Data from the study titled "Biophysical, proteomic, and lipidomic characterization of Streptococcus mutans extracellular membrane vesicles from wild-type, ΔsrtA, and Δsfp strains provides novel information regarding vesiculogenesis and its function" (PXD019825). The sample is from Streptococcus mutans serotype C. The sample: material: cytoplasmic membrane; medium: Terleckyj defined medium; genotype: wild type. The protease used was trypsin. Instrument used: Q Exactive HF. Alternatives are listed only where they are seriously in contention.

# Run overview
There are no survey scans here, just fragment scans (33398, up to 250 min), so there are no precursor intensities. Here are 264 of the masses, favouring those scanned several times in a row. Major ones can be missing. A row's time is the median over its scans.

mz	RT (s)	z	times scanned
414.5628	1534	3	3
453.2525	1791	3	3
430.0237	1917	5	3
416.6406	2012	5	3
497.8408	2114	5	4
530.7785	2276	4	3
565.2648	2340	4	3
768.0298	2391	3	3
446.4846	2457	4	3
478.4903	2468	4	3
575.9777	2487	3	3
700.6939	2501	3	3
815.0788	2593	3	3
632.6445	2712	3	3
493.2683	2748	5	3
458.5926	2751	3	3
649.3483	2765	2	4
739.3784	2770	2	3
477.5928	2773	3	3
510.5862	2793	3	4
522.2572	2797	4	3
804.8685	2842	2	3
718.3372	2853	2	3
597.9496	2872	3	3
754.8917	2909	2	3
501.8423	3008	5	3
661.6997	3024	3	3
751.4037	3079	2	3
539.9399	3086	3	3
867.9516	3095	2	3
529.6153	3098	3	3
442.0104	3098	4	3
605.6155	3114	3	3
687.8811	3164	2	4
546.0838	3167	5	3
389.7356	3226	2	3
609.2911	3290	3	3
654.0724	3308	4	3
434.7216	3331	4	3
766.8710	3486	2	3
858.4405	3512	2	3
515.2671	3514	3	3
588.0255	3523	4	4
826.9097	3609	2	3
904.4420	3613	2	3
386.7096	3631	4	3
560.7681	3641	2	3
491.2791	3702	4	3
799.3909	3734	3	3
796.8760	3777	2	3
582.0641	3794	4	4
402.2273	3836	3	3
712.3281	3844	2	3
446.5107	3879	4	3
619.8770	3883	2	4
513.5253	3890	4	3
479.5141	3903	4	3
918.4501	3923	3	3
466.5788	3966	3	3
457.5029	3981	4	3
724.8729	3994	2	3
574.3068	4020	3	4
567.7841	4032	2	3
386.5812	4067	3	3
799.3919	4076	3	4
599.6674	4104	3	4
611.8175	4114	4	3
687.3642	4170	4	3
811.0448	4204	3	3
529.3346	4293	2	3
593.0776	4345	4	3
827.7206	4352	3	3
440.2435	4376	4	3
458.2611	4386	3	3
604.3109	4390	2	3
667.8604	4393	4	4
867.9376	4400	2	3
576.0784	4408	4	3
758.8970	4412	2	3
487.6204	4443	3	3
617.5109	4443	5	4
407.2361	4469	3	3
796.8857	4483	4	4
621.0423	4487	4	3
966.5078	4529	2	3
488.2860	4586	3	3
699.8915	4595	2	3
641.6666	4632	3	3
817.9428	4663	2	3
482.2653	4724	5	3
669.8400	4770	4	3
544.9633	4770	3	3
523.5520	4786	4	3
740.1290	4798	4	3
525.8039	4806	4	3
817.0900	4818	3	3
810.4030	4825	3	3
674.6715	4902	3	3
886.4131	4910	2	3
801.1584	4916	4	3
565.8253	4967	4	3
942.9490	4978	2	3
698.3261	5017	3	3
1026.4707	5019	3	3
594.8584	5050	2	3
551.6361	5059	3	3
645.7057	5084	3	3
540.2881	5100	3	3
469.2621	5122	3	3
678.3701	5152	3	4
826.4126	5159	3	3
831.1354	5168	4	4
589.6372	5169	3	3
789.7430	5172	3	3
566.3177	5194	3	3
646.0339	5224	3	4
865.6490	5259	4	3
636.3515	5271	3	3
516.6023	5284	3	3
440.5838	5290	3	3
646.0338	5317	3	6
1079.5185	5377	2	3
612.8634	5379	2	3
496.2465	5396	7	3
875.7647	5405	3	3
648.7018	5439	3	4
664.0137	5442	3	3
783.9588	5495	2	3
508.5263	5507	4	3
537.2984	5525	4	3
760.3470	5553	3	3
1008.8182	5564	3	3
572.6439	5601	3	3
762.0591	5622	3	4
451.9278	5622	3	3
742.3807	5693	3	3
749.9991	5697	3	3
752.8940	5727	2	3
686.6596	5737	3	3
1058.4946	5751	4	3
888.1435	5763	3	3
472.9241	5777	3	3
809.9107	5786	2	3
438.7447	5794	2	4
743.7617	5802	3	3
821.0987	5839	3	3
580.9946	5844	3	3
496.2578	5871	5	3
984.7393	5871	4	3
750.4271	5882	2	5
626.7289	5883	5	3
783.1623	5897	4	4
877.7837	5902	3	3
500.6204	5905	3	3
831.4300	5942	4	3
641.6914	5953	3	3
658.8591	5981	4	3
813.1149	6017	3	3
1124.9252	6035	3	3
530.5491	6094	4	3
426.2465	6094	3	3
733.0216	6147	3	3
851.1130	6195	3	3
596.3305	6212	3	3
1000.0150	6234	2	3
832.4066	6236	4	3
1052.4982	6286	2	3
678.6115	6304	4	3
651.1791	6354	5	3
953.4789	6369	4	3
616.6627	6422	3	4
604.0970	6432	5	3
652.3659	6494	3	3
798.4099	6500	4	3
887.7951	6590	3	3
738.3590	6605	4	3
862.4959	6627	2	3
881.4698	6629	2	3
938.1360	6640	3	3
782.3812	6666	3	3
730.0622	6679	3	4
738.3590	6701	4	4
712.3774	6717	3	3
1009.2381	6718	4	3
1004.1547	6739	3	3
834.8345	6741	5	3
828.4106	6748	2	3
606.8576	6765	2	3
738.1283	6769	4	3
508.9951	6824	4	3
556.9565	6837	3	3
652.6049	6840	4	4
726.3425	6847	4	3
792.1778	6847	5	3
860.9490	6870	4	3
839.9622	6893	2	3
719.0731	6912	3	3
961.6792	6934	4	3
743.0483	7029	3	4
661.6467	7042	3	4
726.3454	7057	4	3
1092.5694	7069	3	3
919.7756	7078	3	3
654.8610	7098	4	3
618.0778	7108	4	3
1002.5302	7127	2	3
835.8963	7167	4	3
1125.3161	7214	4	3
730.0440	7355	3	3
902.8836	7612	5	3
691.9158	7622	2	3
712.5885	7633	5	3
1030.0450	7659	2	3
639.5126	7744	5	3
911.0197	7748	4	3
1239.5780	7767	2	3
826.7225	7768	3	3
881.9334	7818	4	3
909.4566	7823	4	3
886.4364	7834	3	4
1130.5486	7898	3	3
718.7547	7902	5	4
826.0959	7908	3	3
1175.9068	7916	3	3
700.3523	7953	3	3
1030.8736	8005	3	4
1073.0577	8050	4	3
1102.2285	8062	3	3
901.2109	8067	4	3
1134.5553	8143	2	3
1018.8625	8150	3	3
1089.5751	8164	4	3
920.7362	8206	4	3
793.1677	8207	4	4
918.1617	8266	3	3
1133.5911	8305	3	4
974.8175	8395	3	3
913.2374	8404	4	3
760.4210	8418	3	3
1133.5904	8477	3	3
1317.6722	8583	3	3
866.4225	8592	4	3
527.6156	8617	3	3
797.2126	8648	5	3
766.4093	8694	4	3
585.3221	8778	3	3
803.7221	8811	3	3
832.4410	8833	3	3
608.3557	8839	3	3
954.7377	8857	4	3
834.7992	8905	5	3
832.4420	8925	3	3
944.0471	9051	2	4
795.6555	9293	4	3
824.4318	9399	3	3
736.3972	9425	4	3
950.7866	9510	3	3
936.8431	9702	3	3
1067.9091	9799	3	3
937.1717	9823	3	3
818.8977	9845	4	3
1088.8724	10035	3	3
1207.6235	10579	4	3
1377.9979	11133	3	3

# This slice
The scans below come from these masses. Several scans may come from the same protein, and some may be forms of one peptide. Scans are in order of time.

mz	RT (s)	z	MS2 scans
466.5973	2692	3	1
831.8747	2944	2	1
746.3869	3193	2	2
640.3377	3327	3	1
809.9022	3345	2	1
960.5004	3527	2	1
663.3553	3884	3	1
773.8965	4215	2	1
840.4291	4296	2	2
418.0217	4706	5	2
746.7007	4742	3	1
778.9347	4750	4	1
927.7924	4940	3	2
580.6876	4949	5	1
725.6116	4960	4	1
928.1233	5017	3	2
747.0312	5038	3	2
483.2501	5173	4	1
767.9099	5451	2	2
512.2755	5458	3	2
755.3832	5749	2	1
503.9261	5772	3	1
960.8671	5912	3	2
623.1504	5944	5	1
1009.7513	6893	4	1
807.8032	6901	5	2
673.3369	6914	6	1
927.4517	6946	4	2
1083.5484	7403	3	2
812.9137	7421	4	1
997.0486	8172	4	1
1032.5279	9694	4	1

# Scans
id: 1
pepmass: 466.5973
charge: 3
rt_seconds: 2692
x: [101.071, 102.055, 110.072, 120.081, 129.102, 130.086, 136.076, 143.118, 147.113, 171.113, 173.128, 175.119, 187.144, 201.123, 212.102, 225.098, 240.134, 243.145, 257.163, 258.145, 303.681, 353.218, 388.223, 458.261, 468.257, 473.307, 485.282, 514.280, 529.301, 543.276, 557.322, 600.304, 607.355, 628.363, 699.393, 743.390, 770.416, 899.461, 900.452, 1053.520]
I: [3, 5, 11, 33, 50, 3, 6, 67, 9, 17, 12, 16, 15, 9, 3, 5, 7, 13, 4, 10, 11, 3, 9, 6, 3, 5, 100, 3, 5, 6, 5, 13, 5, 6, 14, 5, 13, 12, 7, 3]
Assignments: y1 = 175.119, y3 = 388.223, y4 = 485.282, y4^2 = 243.145, y5 = 600.304, y7 = 770.416, y8 = 899.461, y9^2 = 514.280, b2 = 171.113, b3 = 258.145, b6 = 628.363, b7 = 699.393, y2-NH3 = 257.163, y4-NH3 = 468.257, b3-H2O = 240.134, b4-H2O = 353.218, a2 = 143.118, internal-LS-CO = 173.128, internal-LS = 201.123, internal-PN = 212.102, internal-SLKE = 458.261, immonium E = 102.055
Best candidate: GLSLKEAVDPNVR (prob. 99%)

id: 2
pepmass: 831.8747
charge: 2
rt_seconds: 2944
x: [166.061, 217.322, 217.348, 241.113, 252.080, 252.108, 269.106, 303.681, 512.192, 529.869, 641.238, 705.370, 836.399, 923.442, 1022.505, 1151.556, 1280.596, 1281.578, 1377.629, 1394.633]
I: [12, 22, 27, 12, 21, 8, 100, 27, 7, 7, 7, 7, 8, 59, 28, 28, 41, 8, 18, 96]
Assignments: y6 = 705.370, y8 = 923.442, y9 = 1022.505, y10 = 1151.556, y11 = 1280.596, y12 = 1394.633, b2 = 269.106, b4 = 512.192, b5 = 641.238, a2 = 241.113, internal-HN = 252.108
Best candidate: MHNEEVSMLMATNR (prob. 99%)

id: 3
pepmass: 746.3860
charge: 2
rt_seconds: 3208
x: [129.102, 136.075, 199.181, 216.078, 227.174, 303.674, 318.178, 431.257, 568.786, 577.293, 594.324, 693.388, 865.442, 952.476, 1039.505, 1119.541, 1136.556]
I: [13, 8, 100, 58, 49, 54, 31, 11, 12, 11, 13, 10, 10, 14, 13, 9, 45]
Assignments: y3 = 318.178, y4 = 431.257, y5 = 594.324, y6 = 693.388, y8 = 865.442, y9 = 952.476, y10 = 1039.505, y11 = 1136.556, y11^2 = 568.786, b2 = 227.174, y1-H2O = 129.102, y5-NH3 = 577.293, y11-NH3 = 1119.541, a2 = 199.181, immonium Y = 136.075
Best candidate: LIEPSSGDVYINGK (prob. 99%)

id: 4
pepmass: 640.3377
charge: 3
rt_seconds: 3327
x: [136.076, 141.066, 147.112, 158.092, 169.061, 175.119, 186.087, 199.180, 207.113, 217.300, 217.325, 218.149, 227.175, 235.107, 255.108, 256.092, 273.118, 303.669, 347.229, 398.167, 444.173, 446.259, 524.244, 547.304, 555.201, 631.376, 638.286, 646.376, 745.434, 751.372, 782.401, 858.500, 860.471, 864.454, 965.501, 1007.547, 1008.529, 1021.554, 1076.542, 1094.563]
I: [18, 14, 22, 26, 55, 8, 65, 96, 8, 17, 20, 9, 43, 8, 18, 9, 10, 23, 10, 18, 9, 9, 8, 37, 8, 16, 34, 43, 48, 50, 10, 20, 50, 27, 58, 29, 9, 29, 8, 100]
Compared with scan 3, the neutral mass is about 427.23 Da heavier. The peaks in common include that scan's b2. Shifted by that mass, divided by the ion's charge: that scan's y4 to 858.500 (y8 here), y11^2 to 782.401 (y15^2 here).
Assignments: y1 = 147.112, y2 = 218.149, y4 = 446.259, y6 = 631.376, y8 = 858.500, y15^2 = 782.401, b2 = 227.175, a2 = 199.180, internal-PSSGD = 444.173, immonium Y = 136.076
Best candidate: LIEPSSGDVYINGKDIAK (prob. 90%)
Likely co-fragmented peptide: GQSFDVVAETVK, 2+, precursor 640.33. Ions: b2 = 186.087, b3 = 273.118, y3 = 347.229, y5 = 547.304, y6 = 646.376, y8 = 860.471, y10 = 1094.563

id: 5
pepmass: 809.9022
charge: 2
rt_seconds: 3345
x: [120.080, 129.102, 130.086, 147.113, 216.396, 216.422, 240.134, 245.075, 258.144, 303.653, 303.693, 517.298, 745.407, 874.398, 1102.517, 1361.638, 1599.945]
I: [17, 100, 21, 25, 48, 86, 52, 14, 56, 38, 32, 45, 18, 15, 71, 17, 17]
Assignments: y1 = 147.113, y4 = 517.298, y6 = 745.407, b2 = 258.144, b7 = 874.398, b9 = 1102.517, y1-H2O = 129.102, y1-NH3 = 130.086, b2-H2O = 240.134, internal-DE = 245.075
Best candidate: KEMQDELLDLQEK (prob. 90%)

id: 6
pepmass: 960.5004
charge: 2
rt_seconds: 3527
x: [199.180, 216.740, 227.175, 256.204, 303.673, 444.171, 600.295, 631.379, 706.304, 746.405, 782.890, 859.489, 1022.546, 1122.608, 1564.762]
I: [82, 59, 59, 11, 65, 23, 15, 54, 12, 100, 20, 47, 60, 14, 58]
Relative to scan 4, this peptide measures about 0.99 Da heavier. The peaks in common include scan 4's b2 and y6. Shifted by that mass, divided by the ion's charge: scan 4's y8 to 859.489, y15^2 to 782.890.
Assignments: y6 = 631.379, y7 = 746.405, y8 = 859.489, y9 = 1022.546, y15 = 1564.762, y15^2 = 782.890, b2 = 227.175, a2 = 199.180, internal-PSSGD = 444.171
Best candidate: LIEPSSGDVYIN(deam)GKDIAK (prob. 90%)

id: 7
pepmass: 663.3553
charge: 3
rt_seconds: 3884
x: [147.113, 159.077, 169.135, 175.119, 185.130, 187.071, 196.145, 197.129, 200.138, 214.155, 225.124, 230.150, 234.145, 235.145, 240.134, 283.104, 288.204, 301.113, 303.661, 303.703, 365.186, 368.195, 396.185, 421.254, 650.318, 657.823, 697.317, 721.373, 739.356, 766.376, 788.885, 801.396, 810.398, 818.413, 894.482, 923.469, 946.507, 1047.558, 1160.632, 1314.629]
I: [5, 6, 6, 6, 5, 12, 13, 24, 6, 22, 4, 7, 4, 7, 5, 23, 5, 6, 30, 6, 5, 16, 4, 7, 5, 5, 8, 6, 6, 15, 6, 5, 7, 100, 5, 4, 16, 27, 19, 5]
Assignments: y1 = 175.119, y3 = 421.254, y5 = 650.318, y6 = 721.373, y7 = 818.413, y8 = 946.507, y9 = 1047.558, y10 = 1160.632, y7-NH3 = 801.396, b2-NH3 = 225.124, b7-H2O = 697.317, b8-H2O = 810.398, b9-H2O = 923.469, a2 = 214.155, internal-GT = 159.077, internal-GE = 187.071, internal-TK = 230.150, internal-AND = 301.113
Best candidate: QIGTGEEILTKPANDFVR (prob. 90%)

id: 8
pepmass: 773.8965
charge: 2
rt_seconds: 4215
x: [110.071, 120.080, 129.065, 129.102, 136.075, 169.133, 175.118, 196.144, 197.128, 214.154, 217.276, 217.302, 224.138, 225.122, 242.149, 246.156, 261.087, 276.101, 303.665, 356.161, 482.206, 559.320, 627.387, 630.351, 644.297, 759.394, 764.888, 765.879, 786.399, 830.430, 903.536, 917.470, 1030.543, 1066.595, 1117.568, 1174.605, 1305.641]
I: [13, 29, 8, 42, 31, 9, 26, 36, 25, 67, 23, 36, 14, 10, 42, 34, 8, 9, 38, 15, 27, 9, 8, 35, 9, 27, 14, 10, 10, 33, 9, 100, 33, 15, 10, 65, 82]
Assignments: y1 = 175.118, y2 = 246.156, y5 = 559.320, y6 = 630.351, y7 = 759.394, y8 = 830.430, y9 = 917.470, y10 = 1030.543, y11 = 1117.568, y12 = 1174.605, y13 = 1305.641, b2 = 242.149, b2-H2O = 224.138, b2-NH3 = 225.122, b3-NH3 = 356.161, a2 = 214.154, prec-H2O^2 = 764.888, internal-MGS = 276.101
Best candidate: QLMGSLSAEAAIEAR (prob. 99%)

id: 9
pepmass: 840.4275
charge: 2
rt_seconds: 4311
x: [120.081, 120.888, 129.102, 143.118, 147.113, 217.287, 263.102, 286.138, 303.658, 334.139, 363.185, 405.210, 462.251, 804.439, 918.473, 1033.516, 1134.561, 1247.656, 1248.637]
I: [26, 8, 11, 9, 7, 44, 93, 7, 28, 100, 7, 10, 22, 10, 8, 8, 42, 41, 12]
Assignments: y1 = 147.113, y3 = 363.185, y4 = 462.251, y8 = 804.439, y9 = 918.473, y10 = 1033.516, y11 = 1134.561, y12 = 1247.656, b2 = 263.102, b3 = 334.139, y1-H2O = 129.102, internal-DAV = 286.138, immonium F = 120.081
Best candidate: FDAVLTDNGATIVESK (prob. 99%)

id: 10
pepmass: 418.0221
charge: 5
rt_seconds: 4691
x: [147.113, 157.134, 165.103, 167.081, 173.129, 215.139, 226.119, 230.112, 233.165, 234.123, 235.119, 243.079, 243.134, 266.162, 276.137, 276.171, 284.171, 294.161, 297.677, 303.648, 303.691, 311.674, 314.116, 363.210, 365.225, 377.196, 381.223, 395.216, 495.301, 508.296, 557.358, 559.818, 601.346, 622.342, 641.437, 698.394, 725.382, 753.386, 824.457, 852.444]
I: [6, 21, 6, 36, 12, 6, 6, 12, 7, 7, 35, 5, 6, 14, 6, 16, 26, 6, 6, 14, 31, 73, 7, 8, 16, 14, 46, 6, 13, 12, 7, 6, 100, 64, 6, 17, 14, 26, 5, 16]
Assignments: y1 = 147.113, y2 = 284.171, y3 = 381.223, y6 = 698.394, b3 = 395.216, b4 = 508.296, b5 = 622.342, b5^2 = 311.674, b6 = 753.386, b6^2 = 377.196, b7 = 852.444, y2-H2O = 266.162, y3-H2O = 363.210, a6 = 725.382, a7 = 824.457, internal-TL = 215.139, internal-PH = 235.119
Best candidate: RHTLNMVFQNFGLFPHK (prob. 99%)

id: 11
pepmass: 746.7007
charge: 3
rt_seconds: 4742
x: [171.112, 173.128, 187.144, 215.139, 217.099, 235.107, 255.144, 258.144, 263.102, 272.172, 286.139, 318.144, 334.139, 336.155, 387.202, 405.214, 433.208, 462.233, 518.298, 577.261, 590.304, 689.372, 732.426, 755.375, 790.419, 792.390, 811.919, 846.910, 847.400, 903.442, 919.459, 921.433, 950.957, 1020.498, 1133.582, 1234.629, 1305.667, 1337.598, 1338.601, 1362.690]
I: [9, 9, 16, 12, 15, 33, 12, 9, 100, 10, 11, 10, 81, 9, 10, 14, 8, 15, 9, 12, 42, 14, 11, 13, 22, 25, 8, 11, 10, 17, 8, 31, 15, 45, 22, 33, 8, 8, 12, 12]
Against scan 9, this peptide measures about 558.24 Da heavier. The peaks in common include that scan's b2 and b3. Moved by the same mass: scan 9's y3 to 921.433 (y7 here), y4 to 1020.498 (y8 here), y8 to 1362.690 (y12 here).
Assignments: y3 = 462.233, y4 = 577.261, y6 = 792.390, y7 = 921.433, y8 = 1020.498, y9 = 1133.582, y10 = 1234.629, y11 = 1305.667, y12 = 1362.690, y15^2 = 846.910, y16^2 = 903.442, b2 = 263.102, b3 = 334.139, b4 = 433.208, y2-H2O = 258.144, a2 = 235.107, a4 = 405.214, internal-AV = 171.112, internal-LT-CO = 187.144, internal-LT = 215.139, internal-DAV = 286.139
Best candidate: FDAVLTDNGATIVESKDWEK (prob. 99%)
Likely co-fragmented peptide: YATVKPIRDEDGYIYDYETVGNFPR, 4+, precursor 746.11. Ions: y2 = 272.172, b3 = 336.155, y5 = 590.304, y6 = 689.372, y7 = 790.419, y8 = 919.459

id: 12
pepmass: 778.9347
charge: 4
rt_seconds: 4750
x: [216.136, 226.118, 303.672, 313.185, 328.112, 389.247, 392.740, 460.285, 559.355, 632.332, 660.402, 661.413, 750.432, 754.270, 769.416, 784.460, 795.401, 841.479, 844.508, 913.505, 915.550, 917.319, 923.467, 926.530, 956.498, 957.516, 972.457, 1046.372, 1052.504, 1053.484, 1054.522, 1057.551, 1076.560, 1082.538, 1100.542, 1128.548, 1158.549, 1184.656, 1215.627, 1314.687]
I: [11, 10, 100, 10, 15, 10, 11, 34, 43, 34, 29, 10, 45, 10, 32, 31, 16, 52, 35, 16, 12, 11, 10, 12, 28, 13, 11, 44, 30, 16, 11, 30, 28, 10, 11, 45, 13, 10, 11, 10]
Assignments: y3 = 389.247, y4 = 460.285, y5 = 559.355, y7 = 784.460, y7^2 = 392.740, y8 = 841.479, y9 = 956.498, y10 = 1057.551, b2 = 216.136
Best candidate: SKVLTAQNIM(ox)IKPLTTAVETDGPQVALTR isolated at M+1 (prob. 85%); alternatively anything else (prob. 15%)

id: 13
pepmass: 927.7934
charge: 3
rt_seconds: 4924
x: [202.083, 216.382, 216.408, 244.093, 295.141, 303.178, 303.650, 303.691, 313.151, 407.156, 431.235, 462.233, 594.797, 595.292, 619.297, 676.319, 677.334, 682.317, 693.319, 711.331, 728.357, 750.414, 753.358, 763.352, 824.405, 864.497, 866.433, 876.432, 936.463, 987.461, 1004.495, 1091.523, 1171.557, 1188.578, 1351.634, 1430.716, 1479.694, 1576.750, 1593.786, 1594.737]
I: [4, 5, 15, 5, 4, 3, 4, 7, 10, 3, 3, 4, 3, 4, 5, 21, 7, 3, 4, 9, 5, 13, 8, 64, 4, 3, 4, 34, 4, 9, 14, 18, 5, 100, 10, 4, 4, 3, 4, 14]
Assignments: y2 = 303.178, y3 = 431.235, y5 = 619.297, y6 = 676.319, y7 = 763.352, y8 = 876.432, y9 = 1004.495, y10 = 1091.523, y11 = 1188.578, y11^2 = 594.797, y12 = 1351.634, y13 = 1479.694, y14 = 1594.737, b7 = 728.357, b13 = 1430.716, b14 = 1593.786, y9-NH3 = 987.461, y11-NH3 = 1171.557, b7-NH3 = 711.331, b8-NH3 = 824.405, b14-NH3 = 1576.750, internal-NS = 202.083, internal-DQ = 244.093, internal-PSQ-H2O = 295.141, internal-PSQ = 313.151, internal-DQY = 407.156, internal-AFKD = 462.233
Best candidate: ALDNSNLLAFKDQYPSQLSGGMQQR (prob. 99%)

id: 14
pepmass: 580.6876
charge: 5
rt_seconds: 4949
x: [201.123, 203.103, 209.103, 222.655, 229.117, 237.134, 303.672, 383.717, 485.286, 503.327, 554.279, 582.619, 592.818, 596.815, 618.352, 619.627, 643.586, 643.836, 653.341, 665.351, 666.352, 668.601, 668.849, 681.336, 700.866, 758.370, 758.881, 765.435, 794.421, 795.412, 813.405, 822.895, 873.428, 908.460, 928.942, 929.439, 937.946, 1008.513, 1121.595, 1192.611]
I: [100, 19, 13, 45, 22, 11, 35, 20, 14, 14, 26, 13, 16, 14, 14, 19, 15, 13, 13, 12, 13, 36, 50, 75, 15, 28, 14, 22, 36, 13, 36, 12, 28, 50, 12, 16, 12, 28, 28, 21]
Assignments: y4 = 503.327, y5 = 618.352, y6 = 765.435, y8 = 1008.513, y9 = 1121.595, y10 = 1192.611, y10^2 = 596.815, y11^2 = 665.351, y12^2 = 700.866, y13^2 = 758.370, y14^2 = 822.895, y15^2 = 873.428, y15^3 = 582.619, y16^2 = 937.946, y16-H2O^2 = 928.942, y16-NH3^2 = 929.439, b6-H2O = 681.336, b7-H2O = 794.421, b8-H2O = 908.460, internal-LS = 201.123, internal-AH = 209.103, internal-VE = 229.117, internal-HV = 237.134
Best candidate: EGLYHVINVETEDAHALNEFDRLSK (prob. 99%)

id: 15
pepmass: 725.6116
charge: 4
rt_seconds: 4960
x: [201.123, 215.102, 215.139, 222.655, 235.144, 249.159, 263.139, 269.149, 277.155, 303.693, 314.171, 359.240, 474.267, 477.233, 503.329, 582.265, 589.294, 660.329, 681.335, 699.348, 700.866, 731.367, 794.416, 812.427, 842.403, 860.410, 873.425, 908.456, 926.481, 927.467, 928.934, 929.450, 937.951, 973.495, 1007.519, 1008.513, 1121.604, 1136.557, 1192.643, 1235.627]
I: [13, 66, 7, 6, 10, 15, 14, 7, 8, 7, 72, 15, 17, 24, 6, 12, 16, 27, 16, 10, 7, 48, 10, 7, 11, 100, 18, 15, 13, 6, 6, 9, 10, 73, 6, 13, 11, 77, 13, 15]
Same neutral mass as scan 14, in a different charge state and at about the same time. Shared peaks include that scan's y4, y8, y9, y12^2, y15^2 and y16^2.
Assignments: y4 = 503.329, y8 = 1008.513, y9 = 1121.604, y10 = 1192.643, y12^2 = 700.866, y15^2 = 873.425, y16^2 = 937.951, b6 = 699.348, b7 = 812.427, b8 = 926.481, y16-H2O^2 = 928.934, y16-NH3^2 = 929.450, b5-H2O = 582.265, b6-H2O = 681.335, b7-H2O = 794.416, b8-H2O = 908.456, b9-H2O = 1007.519, b10-H2O = 1136.557
Best candidate: EGLYHVINVETEDAHALNEFDRLSK (prob. 90%)

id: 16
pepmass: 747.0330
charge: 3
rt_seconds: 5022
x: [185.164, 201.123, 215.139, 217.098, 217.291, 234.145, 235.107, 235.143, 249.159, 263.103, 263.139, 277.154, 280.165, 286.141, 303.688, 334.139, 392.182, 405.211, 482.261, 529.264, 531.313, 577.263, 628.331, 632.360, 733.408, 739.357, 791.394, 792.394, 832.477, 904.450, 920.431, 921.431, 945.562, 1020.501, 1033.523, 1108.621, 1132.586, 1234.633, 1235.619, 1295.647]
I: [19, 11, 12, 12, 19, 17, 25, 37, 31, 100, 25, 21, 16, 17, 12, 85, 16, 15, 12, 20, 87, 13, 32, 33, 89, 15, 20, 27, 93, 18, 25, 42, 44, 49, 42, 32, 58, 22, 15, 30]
Relative to scan 11, the neutral mass is about 1.00 Da heavier. The peaks in common include scan 11's b2, b3, y4, y6, y7, y8 and y10.
Assignments: y4 = 577.263, y6 = 792.394, y7 = 921.431, y8 = 1020.501, y10 = 1234.633, y13^2 = 739.357, b2 = 263.103, b3 = 334.139, a2 = 235.107, internal-DAV = 286.141
Best candidate: FDAVLTDN(deam)GATIVESKDWEK (prob. 75%); alternatively FDAVLTDNGATIVESKDWEK isolated at M+1 (prob. 5%); alternatively anything else (prob. 20%)
The extra dalton could be deamidation or an isotope peak.

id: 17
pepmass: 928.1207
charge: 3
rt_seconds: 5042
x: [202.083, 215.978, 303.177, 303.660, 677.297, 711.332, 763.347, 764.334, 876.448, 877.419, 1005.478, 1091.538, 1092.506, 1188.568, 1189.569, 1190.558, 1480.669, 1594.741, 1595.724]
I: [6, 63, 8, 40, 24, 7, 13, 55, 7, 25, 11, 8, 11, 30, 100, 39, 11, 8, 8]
Against scan 13, this peptide measures about 0.98 Da heavier. Shared peaks include that scan's y2. Shifted by that mass: that scan's y6 to 677.297, y7 to 764.334, y8 to 877.419, y9 to 1005.478, y10 to 1092.506.
Assignments: y2 = 303.177, y6 = 677.297, y7 = 764.334, y8 = 877.419, y9 = 1005.478, y10 = 1092.506, y11 = 1189.569, y13 = 1480.669, y14 = 1595.724, b7-NH3 = 711.332, internal-NS = 202.083
Best candidate: ALDNSNLLAFKDQYPSQLSGGMQ(deam)QR (prob. 75%); alternatively ALDNSNLLAFKDQYPSQLSGGMQQ(deam)R (prob. 10%); alternatively anything else (prob. 15%)
Positional isomers that this scan does not fully resolve.

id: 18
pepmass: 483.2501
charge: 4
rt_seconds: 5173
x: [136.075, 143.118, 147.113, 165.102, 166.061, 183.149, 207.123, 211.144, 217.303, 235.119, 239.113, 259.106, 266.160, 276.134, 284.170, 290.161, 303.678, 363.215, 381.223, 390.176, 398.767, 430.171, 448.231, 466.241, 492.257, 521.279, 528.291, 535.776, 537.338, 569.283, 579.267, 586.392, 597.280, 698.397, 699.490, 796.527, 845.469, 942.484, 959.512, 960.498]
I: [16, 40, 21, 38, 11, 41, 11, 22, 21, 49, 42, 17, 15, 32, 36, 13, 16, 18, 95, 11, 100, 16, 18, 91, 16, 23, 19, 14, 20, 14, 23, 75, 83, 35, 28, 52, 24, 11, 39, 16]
Relative to scan 10, this peptide measures about 156.10 Da lighter. The peaks in common include scan 10's y1, y2, y3 and y6. Moved by the same mass: that scan's b3 to 239.113 (b2 here), b5 to 466.241 (b4 here), b6 to 597.280 (b5 here).
Assignments: y1 = 147.113, y2 = 284.170, y3 = 381.223, y4 = 528.291, y6 = 698.397, y7 = 845.469, y8 = 959.512, b2 = 239.113, b4 = 466.241, b5 = 597.280, y2-H2O = 266.160, y3-H2O = 363.215, y8-NH3 = 942.484, y9-NH3^2 = 535.776, b4-H2O = 448.231, b5-H2O = 579.267, a5 = 569.283, internal-PH-CO = 207.123, internal-PH = 235.119, internal-FQ = 276.134, internal-FQN = 390.176
Best candidate: HTLNMVFQNFGLFPHK (prob. 99%)

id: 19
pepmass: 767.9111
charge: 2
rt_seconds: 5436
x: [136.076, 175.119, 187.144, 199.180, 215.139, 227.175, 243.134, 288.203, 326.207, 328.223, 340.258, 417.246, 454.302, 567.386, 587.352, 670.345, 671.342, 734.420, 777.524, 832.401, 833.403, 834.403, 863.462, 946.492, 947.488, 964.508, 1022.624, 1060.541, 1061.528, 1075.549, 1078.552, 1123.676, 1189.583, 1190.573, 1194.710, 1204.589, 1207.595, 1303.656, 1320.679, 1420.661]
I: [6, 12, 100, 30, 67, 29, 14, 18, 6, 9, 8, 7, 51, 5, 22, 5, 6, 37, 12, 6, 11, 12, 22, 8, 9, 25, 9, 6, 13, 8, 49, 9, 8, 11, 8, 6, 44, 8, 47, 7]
Assignments: y1 = 175.119, y2 = 288.203, y3 = 417.246, y5 = 587.352, y6 = 734.420, y7 = 863.462, y8 = 964.508, y9 = 1078.552, y10 = 1207.595, y11 = 1320.679, b2 = 215.139, b3 = 328.223, y8-H2O = 946.492, y8-NH3 = 947.488, y9-H2O = 1060.541, y9-NH3 = 1061.528, y10-H2O = 1189.583, y10-NH3 = 1190.573, y11-NH3 = 1303.656, a2 = 187.144, internal-IL-CO = 199.180, internal-IL = 227.175, internal-LE = 243.134
Best candidate: TILENTEFGLELR (prob. 99%)

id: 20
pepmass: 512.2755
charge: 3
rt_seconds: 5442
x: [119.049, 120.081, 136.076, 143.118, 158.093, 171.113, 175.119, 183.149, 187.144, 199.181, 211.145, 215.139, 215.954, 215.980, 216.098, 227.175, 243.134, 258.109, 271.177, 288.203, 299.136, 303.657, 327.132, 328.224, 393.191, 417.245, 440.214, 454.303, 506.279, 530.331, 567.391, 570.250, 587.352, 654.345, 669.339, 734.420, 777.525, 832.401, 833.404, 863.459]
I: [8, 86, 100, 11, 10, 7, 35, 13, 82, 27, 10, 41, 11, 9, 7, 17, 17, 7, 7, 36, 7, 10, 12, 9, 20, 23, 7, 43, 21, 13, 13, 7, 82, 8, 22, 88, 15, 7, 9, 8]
Same neutral mass as scan 19, in a different charge state and at about the same time. The peaks in common include scan 19's b2, b3, y1, y2, y3, y5, y6 and y7.
Assignments: y1 = 175.119, y2 = 288.203, y3 = 417.245, y4 = 530.331, y5 = 587.352, y6 = 734.420, y7 = 863.459, b2 = 215.139, b3 = 328.224, y1-NH3 = 158.093, y2-NH3 = 271.177, b6-H2O = 654.345, a2 = 187.144, internal-GL-CO = 143.118, internal-GL = 171.113, internal-IL-CO = 199.181, internal-NT = 216.098, internal-IL = 227.175, internal-LE = 243.134, immonium F = 120.081
Best candidate: TILENTEFGLELR (prob. 99%)
Likely co-fragmented peptide: ISEEQLYYLMSR, 3+, precursor 511.25. Ions: y3 = 393.191, y4 = 506.279, y5 = 669.339, y6 = 832.401

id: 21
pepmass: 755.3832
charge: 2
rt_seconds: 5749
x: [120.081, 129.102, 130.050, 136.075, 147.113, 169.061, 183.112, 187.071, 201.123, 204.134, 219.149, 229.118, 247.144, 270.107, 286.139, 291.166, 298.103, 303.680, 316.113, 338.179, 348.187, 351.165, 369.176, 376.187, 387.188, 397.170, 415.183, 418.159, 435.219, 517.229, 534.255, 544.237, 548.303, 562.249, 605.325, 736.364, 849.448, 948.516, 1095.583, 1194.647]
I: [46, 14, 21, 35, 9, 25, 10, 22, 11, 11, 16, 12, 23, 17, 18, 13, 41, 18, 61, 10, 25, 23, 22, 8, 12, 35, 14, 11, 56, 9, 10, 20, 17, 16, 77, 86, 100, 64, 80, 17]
Assignments: y1 = 147.113, y2 = 204.134, y3 = 291.166, y4 = 348.187, y5 = 435.219, y6 = 548.303, y7 = 605.325, y8 = 736.364, y9 = 849.448, y10 = 948.516, y11 = 1095.583, y12 = 1194.647, b2 = 187.071, b3 = 316.113, b4 = 415.183, b5 = 562.249, y1-H2O = 129.102, b2-H2O = 169.061, b3-H2O = 298.103, b4-H2O = 397.170, b5-H2O = 544.237, a4 = 387.188, a5 = 534.255, internal-LS-H2O = 183.112, internal-LS = 201.123, internal-VF-CO = 219.149, internal-EV = 229.118, internal-VF = 247.144, internal-GEV = 286.139, internal-EVF = 376.187, immonium F = 120.081
Best candidate: EGEVFVIMGLSGSGK (prob. 99%)

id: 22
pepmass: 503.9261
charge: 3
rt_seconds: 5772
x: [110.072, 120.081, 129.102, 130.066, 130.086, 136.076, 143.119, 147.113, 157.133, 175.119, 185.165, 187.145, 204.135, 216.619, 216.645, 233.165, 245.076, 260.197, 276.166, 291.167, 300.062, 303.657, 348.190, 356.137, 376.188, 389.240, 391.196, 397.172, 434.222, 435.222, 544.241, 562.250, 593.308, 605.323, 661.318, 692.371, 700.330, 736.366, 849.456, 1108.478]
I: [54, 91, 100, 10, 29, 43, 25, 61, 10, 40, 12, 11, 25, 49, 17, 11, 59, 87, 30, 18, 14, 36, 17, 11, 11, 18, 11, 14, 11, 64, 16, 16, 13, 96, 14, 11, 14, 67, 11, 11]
The same neutral mass as scan 21, at another charge and at about the same time. Recurring here: that scan's y1, y2, y3, y4, y5, y7, y8 and y9.
Assignments: y1 = 147.113, y2 = 204.135, y3 = 291.167, y4 = 348.190, y5 = 435.222, y7 = 605.323, y8 = 736.366, y9 = 849.456, b5 = 562.250, b6 = 661.318, y1-H2O = 129.102, y1-NH3 = 130.086, b4-H2O = 397.172, b5-H2O = 544.241, internal-EVF = 376.188, immonium F = 120.081
Best candidate: EGEVFVIMGLSGSGK (prob. 99%)

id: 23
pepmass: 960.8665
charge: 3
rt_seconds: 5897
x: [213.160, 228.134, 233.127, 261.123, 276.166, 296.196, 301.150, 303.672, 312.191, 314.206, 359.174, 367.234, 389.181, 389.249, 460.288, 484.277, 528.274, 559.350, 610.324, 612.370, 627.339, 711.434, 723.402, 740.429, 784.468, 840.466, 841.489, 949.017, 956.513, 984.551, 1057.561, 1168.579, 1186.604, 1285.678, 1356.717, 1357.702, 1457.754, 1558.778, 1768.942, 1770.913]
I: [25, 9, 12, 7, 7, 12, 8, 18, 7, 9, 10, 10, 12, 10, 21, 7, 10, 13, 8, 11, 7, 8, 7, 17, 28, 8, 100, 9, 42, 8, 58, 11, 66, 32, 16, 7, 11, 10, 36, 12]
Assignments: y2 = 276.166, y3 = 389.249, y4 = 460.288, y5 = 559.350, y7 = 784.468, y8 = 841.489, y9 = 956.513, y10 = 1057.561, y11 = 1186.604, y12 = 1285.678, y13 = 1356.717, y14 = 1457.754, y17 = 1768.942, y18^2 = 949.017, b2 = 213.160, b3 = 314.206, b6 = 627.339, b7 = 740.429, b9 = 984.551, y11-H2O = 1168.579, b3-H2O = 296.196, b4-H2O = 367.234, b6-NH3 = 610.324, b7-NH3 = 723.402, internal-NI = 228.134, internal-TAQ = 301.150, internal-PLT = 312.191, internal-NIM = 359.174, internal-PLTTA = 484.277
Best candidate: VLTAQNIMIKPLTTAVETDGPQVALTR (prob. 99%)

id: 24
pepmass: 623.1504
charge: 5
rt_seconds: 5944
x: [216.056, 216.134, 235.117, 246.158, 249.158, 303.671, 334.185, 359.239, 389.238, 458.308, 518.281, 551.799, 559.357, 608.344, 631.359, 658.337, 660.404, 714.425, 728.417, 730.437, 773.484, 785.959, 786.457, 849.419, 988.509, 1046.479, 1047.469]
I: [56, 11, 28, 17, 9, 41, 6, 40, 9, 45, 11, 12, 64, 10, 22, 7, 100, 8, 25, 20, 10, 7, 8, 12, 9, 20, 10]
Assignments: y5 = 559.357, b2 = 216.134, b7 = 728.417, b10^2 = 551.799, b11^2 = 608.344
Best candidate: SKVLTAQNIM(ox)IKPLTTAVETDGPQVALTR (prob. 60%); alternatively anything else (prob. 40%)
Likely co-fragmented peptide: SKPHVNIGTIGHVDHGKTTLTAAITTVLAR, 5+, precursor 622.55. Ions: y2 = 246.158, y3 = 359.239, y4 = 458.308, y6 = 660.404, y7 = 773.484

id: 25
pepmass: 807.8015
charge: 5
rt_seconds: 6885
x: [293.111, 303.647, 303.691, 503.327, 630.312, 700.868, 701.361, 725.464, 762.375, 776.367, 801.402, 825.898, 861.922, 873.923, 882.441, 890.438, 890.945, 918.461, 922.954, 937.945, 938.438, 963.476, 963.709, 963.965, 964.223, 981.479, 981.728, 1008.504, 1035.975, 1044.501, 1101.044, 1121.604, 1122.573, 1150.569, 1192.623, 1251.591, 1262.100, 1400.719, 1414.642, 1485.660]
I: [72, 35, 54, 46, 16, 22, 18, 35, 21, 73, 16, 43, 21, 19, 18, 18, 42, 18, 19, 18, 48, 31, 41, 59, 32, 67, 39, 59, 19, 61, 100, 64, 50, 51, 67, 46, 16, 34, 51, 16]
Compared with scan 15, the neutral mass is about 1135.55 Da heavier. Shared peaks include that scan's y4, y8, y9, y10, y12^2 and y16^2.
Assignments: y4 = 503.327, y8 = 1008.504, y9 = 1121.604, y10 = 1192.623, y12 = 1400.719, y12^2 = 700.868, y16^2 = 937.945, y18^2 = 1044.501, y19^2 = 1101.044, y20^2 = 1150.569, y18-NH3^2 = 1035.975
Best candidate: LAYEIQDFREGLYHVINVETEDAHALNEFDRLSK (prob. 90%)

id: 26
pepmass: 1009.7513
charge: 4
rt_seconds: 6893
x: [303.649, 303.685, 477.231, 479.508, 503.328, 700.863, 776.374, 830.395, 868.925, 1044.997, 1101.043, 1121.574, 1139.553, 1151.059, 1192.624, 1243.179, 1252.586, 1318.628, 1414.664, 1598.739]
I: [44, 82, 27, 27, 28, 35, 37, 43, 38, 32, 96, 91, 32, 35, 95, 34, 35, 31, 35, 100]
Assignments: y4 = 503.328, y9 = 1121.574, y10 = 1192.624, y12^2 = 700.863, y18^2 = 1044.997, y20^2 = 1151.059, b4 = 477.231, b22^2 = 1318.628, b21-NH3^2 = 1252.586
Best candidate: LAYEIQDFREGLYHVIN(deam)VETEDAHALNEFDRLSK (prob. 30%); alternatively LAYEIQDFREGLYHVINVETEDAHALNEFDRLSK isolated at M+1 (prob. 15%); alternatively LAYEIQ(deam)DFREGLYHVINVETEDAHALNEFDRLSK (prob. 10%); alternatively anything else (prob. 45%)

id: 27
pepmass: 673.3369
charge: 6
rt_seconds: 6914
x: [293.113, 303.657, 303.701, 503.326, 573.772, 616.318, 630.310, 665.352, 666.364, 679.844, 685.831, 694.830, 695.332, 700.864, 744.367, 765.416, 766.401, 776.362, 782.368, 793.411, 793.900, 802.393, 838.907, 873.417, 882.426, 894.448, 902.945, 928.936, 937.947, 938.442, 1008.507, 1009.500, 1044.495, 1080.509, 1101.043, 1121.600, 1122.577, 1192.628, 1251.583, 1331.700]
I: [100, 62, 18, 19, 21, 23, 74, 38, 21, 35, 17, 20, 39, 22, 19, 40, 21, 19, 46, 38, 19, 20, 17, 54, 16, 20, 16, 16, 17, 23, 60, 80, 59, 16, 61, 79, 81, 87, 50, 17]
The same neutral mass as scan 25, in a different charge state and at about the same time. Shared peaks include scan 25's y4, y8, y9, y10, y12^2, y16^2, y18^2 and y19^2.
Assignments: y4 = 503.326, y6 = 765.416, y8 = 1008.507, y9 = 1121.600, y10 = 1192.628, y11^2 = 665.352, y12^2 = 700.864, y15^2 = 873.417, y16^2 = 937.947, y18^2 = 1044.495, y19^2 = 1101.043, y16-H2O^2 = 928.936, prec^4 = 1009.500, y16^2 isotope = 938.442
Best candidate: LAYEIQDFREGLYHVINVETEDAHALNEFDRLSK (prob. 90%)

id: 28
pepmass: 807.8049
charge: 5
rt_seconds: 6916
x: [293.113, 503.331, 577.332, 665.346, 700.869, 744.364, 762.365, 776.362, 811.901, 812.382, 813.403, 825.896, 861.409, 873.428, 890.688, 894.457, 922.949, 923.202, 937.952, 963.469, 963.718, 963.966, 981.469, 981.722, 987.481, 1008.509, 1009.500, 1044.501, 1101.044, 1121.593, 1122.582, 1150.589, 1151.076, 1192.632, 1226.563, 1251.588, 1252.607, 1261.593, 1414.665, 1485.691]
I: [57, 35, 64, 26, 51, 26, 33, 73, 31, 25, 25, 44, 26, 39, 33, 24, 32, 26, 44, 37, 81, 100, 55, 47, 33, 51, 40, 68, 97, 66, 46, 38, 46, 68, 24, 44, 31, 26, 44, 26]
The same neutral mass as scan 27, at another charge and at about the same time. The peaks in common include scan 27's y9, y10, y11^2, y12^2, y15^2, y16^2, y18^2 and y19^2.
Assignments: y4 = 503.331, y7 = 894.457, y8 = 1008.509, y9 = 1121.593, y10 = 1192.632, y11^2 = 665.346, y12^2 = 700.869, y15^2 = 873.428, y16^2 = 937.952, y17^2 = 987.481, y18^2 = 1044.501, y19^2 = 1101.044, y20^2 = 1150.589, prec^4 = 1009.500
Best candidate: LAYEIQDFREGLYHVINVETEDAHALNEFDRLSK (prob. 90%)

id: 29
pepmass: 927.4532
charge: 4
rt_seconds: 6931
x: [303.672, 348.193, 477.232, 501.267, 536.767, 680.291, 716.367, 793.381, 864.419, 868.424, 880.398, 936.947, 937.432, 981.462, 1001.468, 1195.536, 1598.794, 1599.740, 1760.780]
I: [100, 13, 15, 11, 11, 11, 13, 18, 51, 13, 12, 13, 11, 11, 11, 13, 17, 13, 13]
Against scan 25, the neutral mass is about 328.19 Da lighter. Shifted by that mass, divided by the ion's charge: that scan's y10 to 864.419 (y7 here), y12^2 to 536.767 (y9^2 here), y18^2 to 880.398 (y15^2 here), y19^2 to 936.947 (y16^2 here).
Assignments: y5 = 680.291, y6 = 793.381, y7 = 864.419, y8 = 1001.468, y9^2 = 536.767, y15^2 = 880.398, y16^2 = 936.947, b3 = 348.193, b4 = 477.232, b13 = 1598.794, b14^2 = 868.424
Best candidate: LAYEIQDFREGLYHVINVETEDAHALNEFDR (prob. 90%)

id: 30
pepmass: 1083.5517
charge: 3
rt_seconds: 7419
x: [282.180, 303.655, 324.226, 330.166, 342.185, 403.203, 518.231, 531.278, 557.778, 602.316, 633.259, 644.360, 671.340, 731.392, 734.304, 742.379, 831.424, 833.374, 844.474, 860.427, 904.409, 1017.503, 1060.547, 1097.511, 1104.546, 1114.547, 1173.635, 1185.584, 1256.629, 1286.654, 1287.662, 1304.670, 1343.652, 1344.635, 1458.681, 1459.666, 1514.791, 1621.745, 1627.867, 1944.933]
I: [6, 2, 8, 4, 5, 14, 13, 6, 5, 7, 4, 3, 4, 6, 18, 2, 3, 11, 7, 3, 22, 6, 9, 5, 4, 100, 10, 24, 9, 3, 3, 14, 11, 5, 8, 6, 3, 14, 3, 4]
Assignments: y3 = 403.203, y4 = 518.231, y5 = 633.259, y6 = 734.304, y7 = 833.374, y8 = 904.409, y9 = 1017.503, y10 = 1114.547, y10^2 = 557.778, y11 = 1185.584, y12 = 1256.629, y13 = 1343.652, y14 = 1458.681, y15 = 1621.745, b5 = 531.278, b7 = 731.392, b8 = 844.474, b10 = 1060.547, b11 = 1173.635, b12 = 1304.670, b14 = 1514.791, y10-NH3 = 1097.511, b12-H2O = 1286.654, b12-NH3 = 1287.662, internal-API = 282.180, internal-PLI = 324.226, internal-ITD = 330.166, internal-IMP = 342.185, internal-PLIYD = 602.316
Best candidate: TVSKDTVITDIMPLIYDSAAPIAVTDDNNR (prob. 99%)

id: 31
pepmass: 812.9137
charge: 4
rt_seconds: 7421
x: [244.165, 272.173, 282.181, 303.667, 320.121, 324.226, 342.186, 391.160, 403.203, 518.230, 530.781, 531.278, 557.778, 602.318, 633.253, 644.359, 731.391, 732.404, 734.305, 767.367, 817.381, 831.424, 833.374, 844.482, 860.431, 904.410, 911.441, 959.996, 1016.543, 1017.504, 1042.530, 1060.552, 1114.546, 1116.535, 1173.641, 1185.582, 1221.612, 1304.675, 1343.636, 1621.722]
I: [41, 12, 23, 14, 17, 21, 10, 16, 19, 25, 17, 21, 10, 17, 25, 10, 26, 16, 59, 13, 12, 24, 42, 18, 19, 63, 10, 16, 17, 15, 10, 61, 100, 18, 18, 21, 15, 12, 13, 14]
The same neutral mass as scan 30, at another charge and at about the same time. The peaks in common include scan 30's y7, y8, y9, y10, y10^2, y11, y13 and y15.
Assignments: y3 = 403.203, y4 = 518.230, y5 = 633.253, y6 = 734.305, y7 = 833.374, y8 = 904.410, y9 = 1017.504, y10 = 1114.546, y10^2 = 557.778, y11 = 1185.582, y13 = 1343.636, y15 = 1621.722, b5 = 531.278, b7 = 731.391, b8 = 844.482, b10 = 1060.552, b10^2 = 530.781, b11 = 1173.641, b12 = 1304.675, b10-H2O = 1042.530, internal-API = 282.181, internal-PLI = 324.226, internal-IMP = 342.186, internal-PLIYD = 602.318
Best candidate: TVSKDTVITDIMPLIYDSAAPIAVTDDNNR (prob. 99%)

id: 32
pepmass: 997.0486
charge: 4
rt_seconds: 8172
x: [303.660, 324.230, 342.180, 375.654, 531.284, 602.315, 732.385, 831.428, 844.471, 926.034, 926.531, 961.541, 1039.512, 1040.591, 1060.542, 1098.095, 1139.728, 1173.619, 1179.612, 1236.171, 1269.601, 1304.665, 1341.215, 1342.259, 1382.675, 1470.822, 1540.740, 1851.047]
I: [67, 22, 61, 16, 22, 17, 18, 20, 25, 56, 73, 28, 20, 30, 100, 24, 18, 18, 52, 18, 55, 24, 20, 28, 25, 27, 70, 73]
Against scan 30, the neutral mass is about 736.53 Da heavier. The peaks in common include scan 30's b5, b8, b10, b11 and b12. Shifted by that mass, divided by the ion's charge: that scan's y3 to 1139.728 (y10 here), y6 to 1470.822 (y13 here), y10 to 1851.047 (y17 here), y10^2 to 926.034 (y17^2 here).
Assignments: y10 = 1139.728, y13 = 1470.822, y17 = 1851.047, y17^2 = 926.034, y18^2 = 961.541, y20^2 = 1040.591, y21^2 = 1098.095, y22^2 = 1179.612, y23^2 = 1236.171, y25^2 = 1341.215, b5 = 531.284, b8 = 844.471, b10 = 1060.542, b11 = 1173.619, b12 = 1304.665, internal-IMP = 342.180, internal-PLIYD = 602.315, y17^2 isotope = 926.531
Best candidate: TVSKDTVITDIMPLIYDSAAPIAVTDDNNRLLGVIIK (prob. 90%)

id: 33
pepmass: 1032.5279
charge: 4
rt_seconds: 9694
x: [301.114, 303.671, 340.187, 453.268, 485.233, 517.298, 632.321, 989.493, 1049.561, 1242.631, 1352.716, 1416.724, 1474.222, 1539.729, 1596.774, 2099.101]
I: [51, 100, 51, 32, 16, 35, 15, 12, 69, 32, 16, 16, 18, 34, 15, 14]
Assignments: y4 = 517.298, y5 = 632.321, y17^2 = 1049.561, y21^2 = 1242.631, b5 = 485.233, internal-AND = 301.114, internal-PEI = 340.187, internal-PEIL = 453.268
Best candidate: ALANDPEILLMDEAFSALDPLIRKEMQDELLDLQEK (prob. 60%); alternatively anything else (prob. 40%)

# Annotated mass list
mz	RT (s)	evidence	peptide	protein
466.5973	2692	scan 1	GLSLKEAVDPNVR	Quaternary amine transport ATP-binding protein (A0AAX1K3U8)
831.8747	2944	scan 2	MHNEEVSMLMATNR	Quaternary amine transport ATP-binding protein (A0AAX1K3U8)
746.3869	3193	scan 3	LIEPSSGDVYINGK	Quaternary amine transport ATP-binding protein (A0AAX1K3U8)
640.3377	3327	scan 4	LIEPSSGDVYINGKDIAK	Quaternary amine transport ATP-binding protein (A0AAX1K3U8)
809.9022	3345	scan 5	KEMQDELLDLQEK	Quaternary amine transport ATP-binding protein (A0AAX1K3U8)
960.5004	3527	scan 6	LIEPSSGDVYIN(deam)GKDIAK	Quaternary amine transport ATP-binding protein (A0AAX1K3U8)
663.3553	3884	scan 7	QIGTGEEILTKPANDFVR	Quaternary amine transport ATP-binding protein (A0AAX1K3U8)
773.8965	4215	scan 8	QLMGSLSAEAAIEAR	Quaternary amine transport ATP-binding protein (A0AAX1K3U8)
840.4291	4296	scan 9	FDAVLTDNGATIVESK	rpsF
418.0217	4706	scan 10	RHTLNMVFQNFGLFPHK	Quaternary amine transport ATP-binding protein (A0AAX1K3U8)
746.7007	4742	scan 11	FDAVLTDNGATIVESKDWEK	rpsF
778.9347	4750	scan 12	SKVLTAQNIM(ox)IKPLTTAVETDGPQVALTR isolated at M+1	Quaternary amine transport ATP-binding protein (A0AAX1K3U8)
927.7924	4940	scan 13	ALDNSNLLAFKDQYPSQLSGGMQQR	Quaternary amine transport ATP-binding protein (A0AAX1K3U8)
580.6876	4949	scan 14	EGLYHVINVETEDAHALNEFDRLSK	rpsF
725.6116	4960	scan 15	EGLYHVINVETEDAHALNEFDRLSK	rpsF
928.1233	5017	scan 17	ALDNSNLLAFKDQYPSQLSGGMQ(deam)QR (site uncertain)	Quaternary amine transport ATP-binding protein (A0AAX1K3U8)
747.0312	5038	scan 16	FDAVLTDN(deam)GATIVESKDWEK (uncertain)	rpsF
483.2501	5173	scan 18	HTLNMVFQNFGLFPHK	Quaternary amine transport ATP-binding protein (A0AAX1K3U8)
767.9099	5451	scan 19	TILENTEFGLELR	Quaternary amine transport ATP-binding protein (A0AAX1K3U8)
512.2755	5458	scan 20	TILENTEFGLELR	Quaternary amine transport ATP-binding protein (A0AAX1K3U8)
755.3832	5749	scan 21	EGEVFVIMGLSGSGK	Quaternary amine transport ATP-binding protein (A0AAX1K3U8)
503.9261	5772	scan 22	EGEVFVIMGLSGSGK	Quaternary amine transport ATP-binding protein (A0AAX1K3U8)
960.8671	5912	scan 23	VLTAQNIMIKPLTTAVETDGPQVALTR	Quaternary amine transport ATP-binding protein (A0AAX1K3U8)
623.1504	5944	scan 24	SKVLTAQNIM(ox)IKPLTTAVETDGPQVALTR (uncertain)	Quaternary amine transport ATP-binding protein (A0AAX1K3U8), if the peptide is right
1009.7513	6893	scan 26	LAYEIQDFREGLYHVIN(deam)VETEDAHALNEFDRLSK (only a guess)	rpsF, if the peptide is right
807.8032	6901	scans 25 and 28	LAYEIQDFREGLYHVINVETEDAHALNEFDRLSK	rpsF
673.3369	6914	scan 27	LAYEIQDFREGLYHVINVETEDAHALNEFDRLSK	rpsF
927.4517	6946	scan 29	LAYEIQDFREGLYHVINVETEDAHALNEFDR	rpsF
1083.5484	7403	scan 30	TVSKDTVITDIMPLIYDSAAPIAVTDDNNR	Quaternary amine transport ATP-binding protein (A0AAX1K3U8)
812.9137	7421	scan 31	TVSKDTVITDIMPLIYDSAAPIAVTDDNNR	Quaternary amine transport ATP-binding protein (A0AAX1K3U8)
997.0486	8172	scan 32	TVSKDTVITDIMPLIYDSAAPIAVTDDNNRLLGVIIK	Quaternary amine transport ATP-binding protein (A0AAX1K3U8)
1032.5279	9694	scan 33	ALANDPEILLMDEAFSALDPLIRKEMQDELLDLQEK (uncertain)	Quaternary amine transport ATP-binding protein (A0AAX1K3U8), if the peptide is right

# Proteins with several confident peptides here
- Scans 1, 2, 3, 4, 5, 6, 7, 8, 10, 12, 13, 17, 18, 19, 20, 21, 22, 23, 30, 31 and 32: 16 peptides of Quaternary amine transport ATP-binding protein (IGS65_002935, A0AAX1K3U8). These scans cover residues 52-66, 76-93, 104-133, 147-171, 200-212, 244-261, 270-312, 315-329 and 332-381 of its 402 residues. Scans 24 and 33 may belong here too.
- Scans 9, 11, 14, 15, 16, 25, 27, 28 and 29: 5 peptides of Small ribosomal subunit protein bS6 (rpsF, Q8DSD7). These scans cover residues 26-45 and 48-81 of its 96 residues. Scan 26 may belong here too.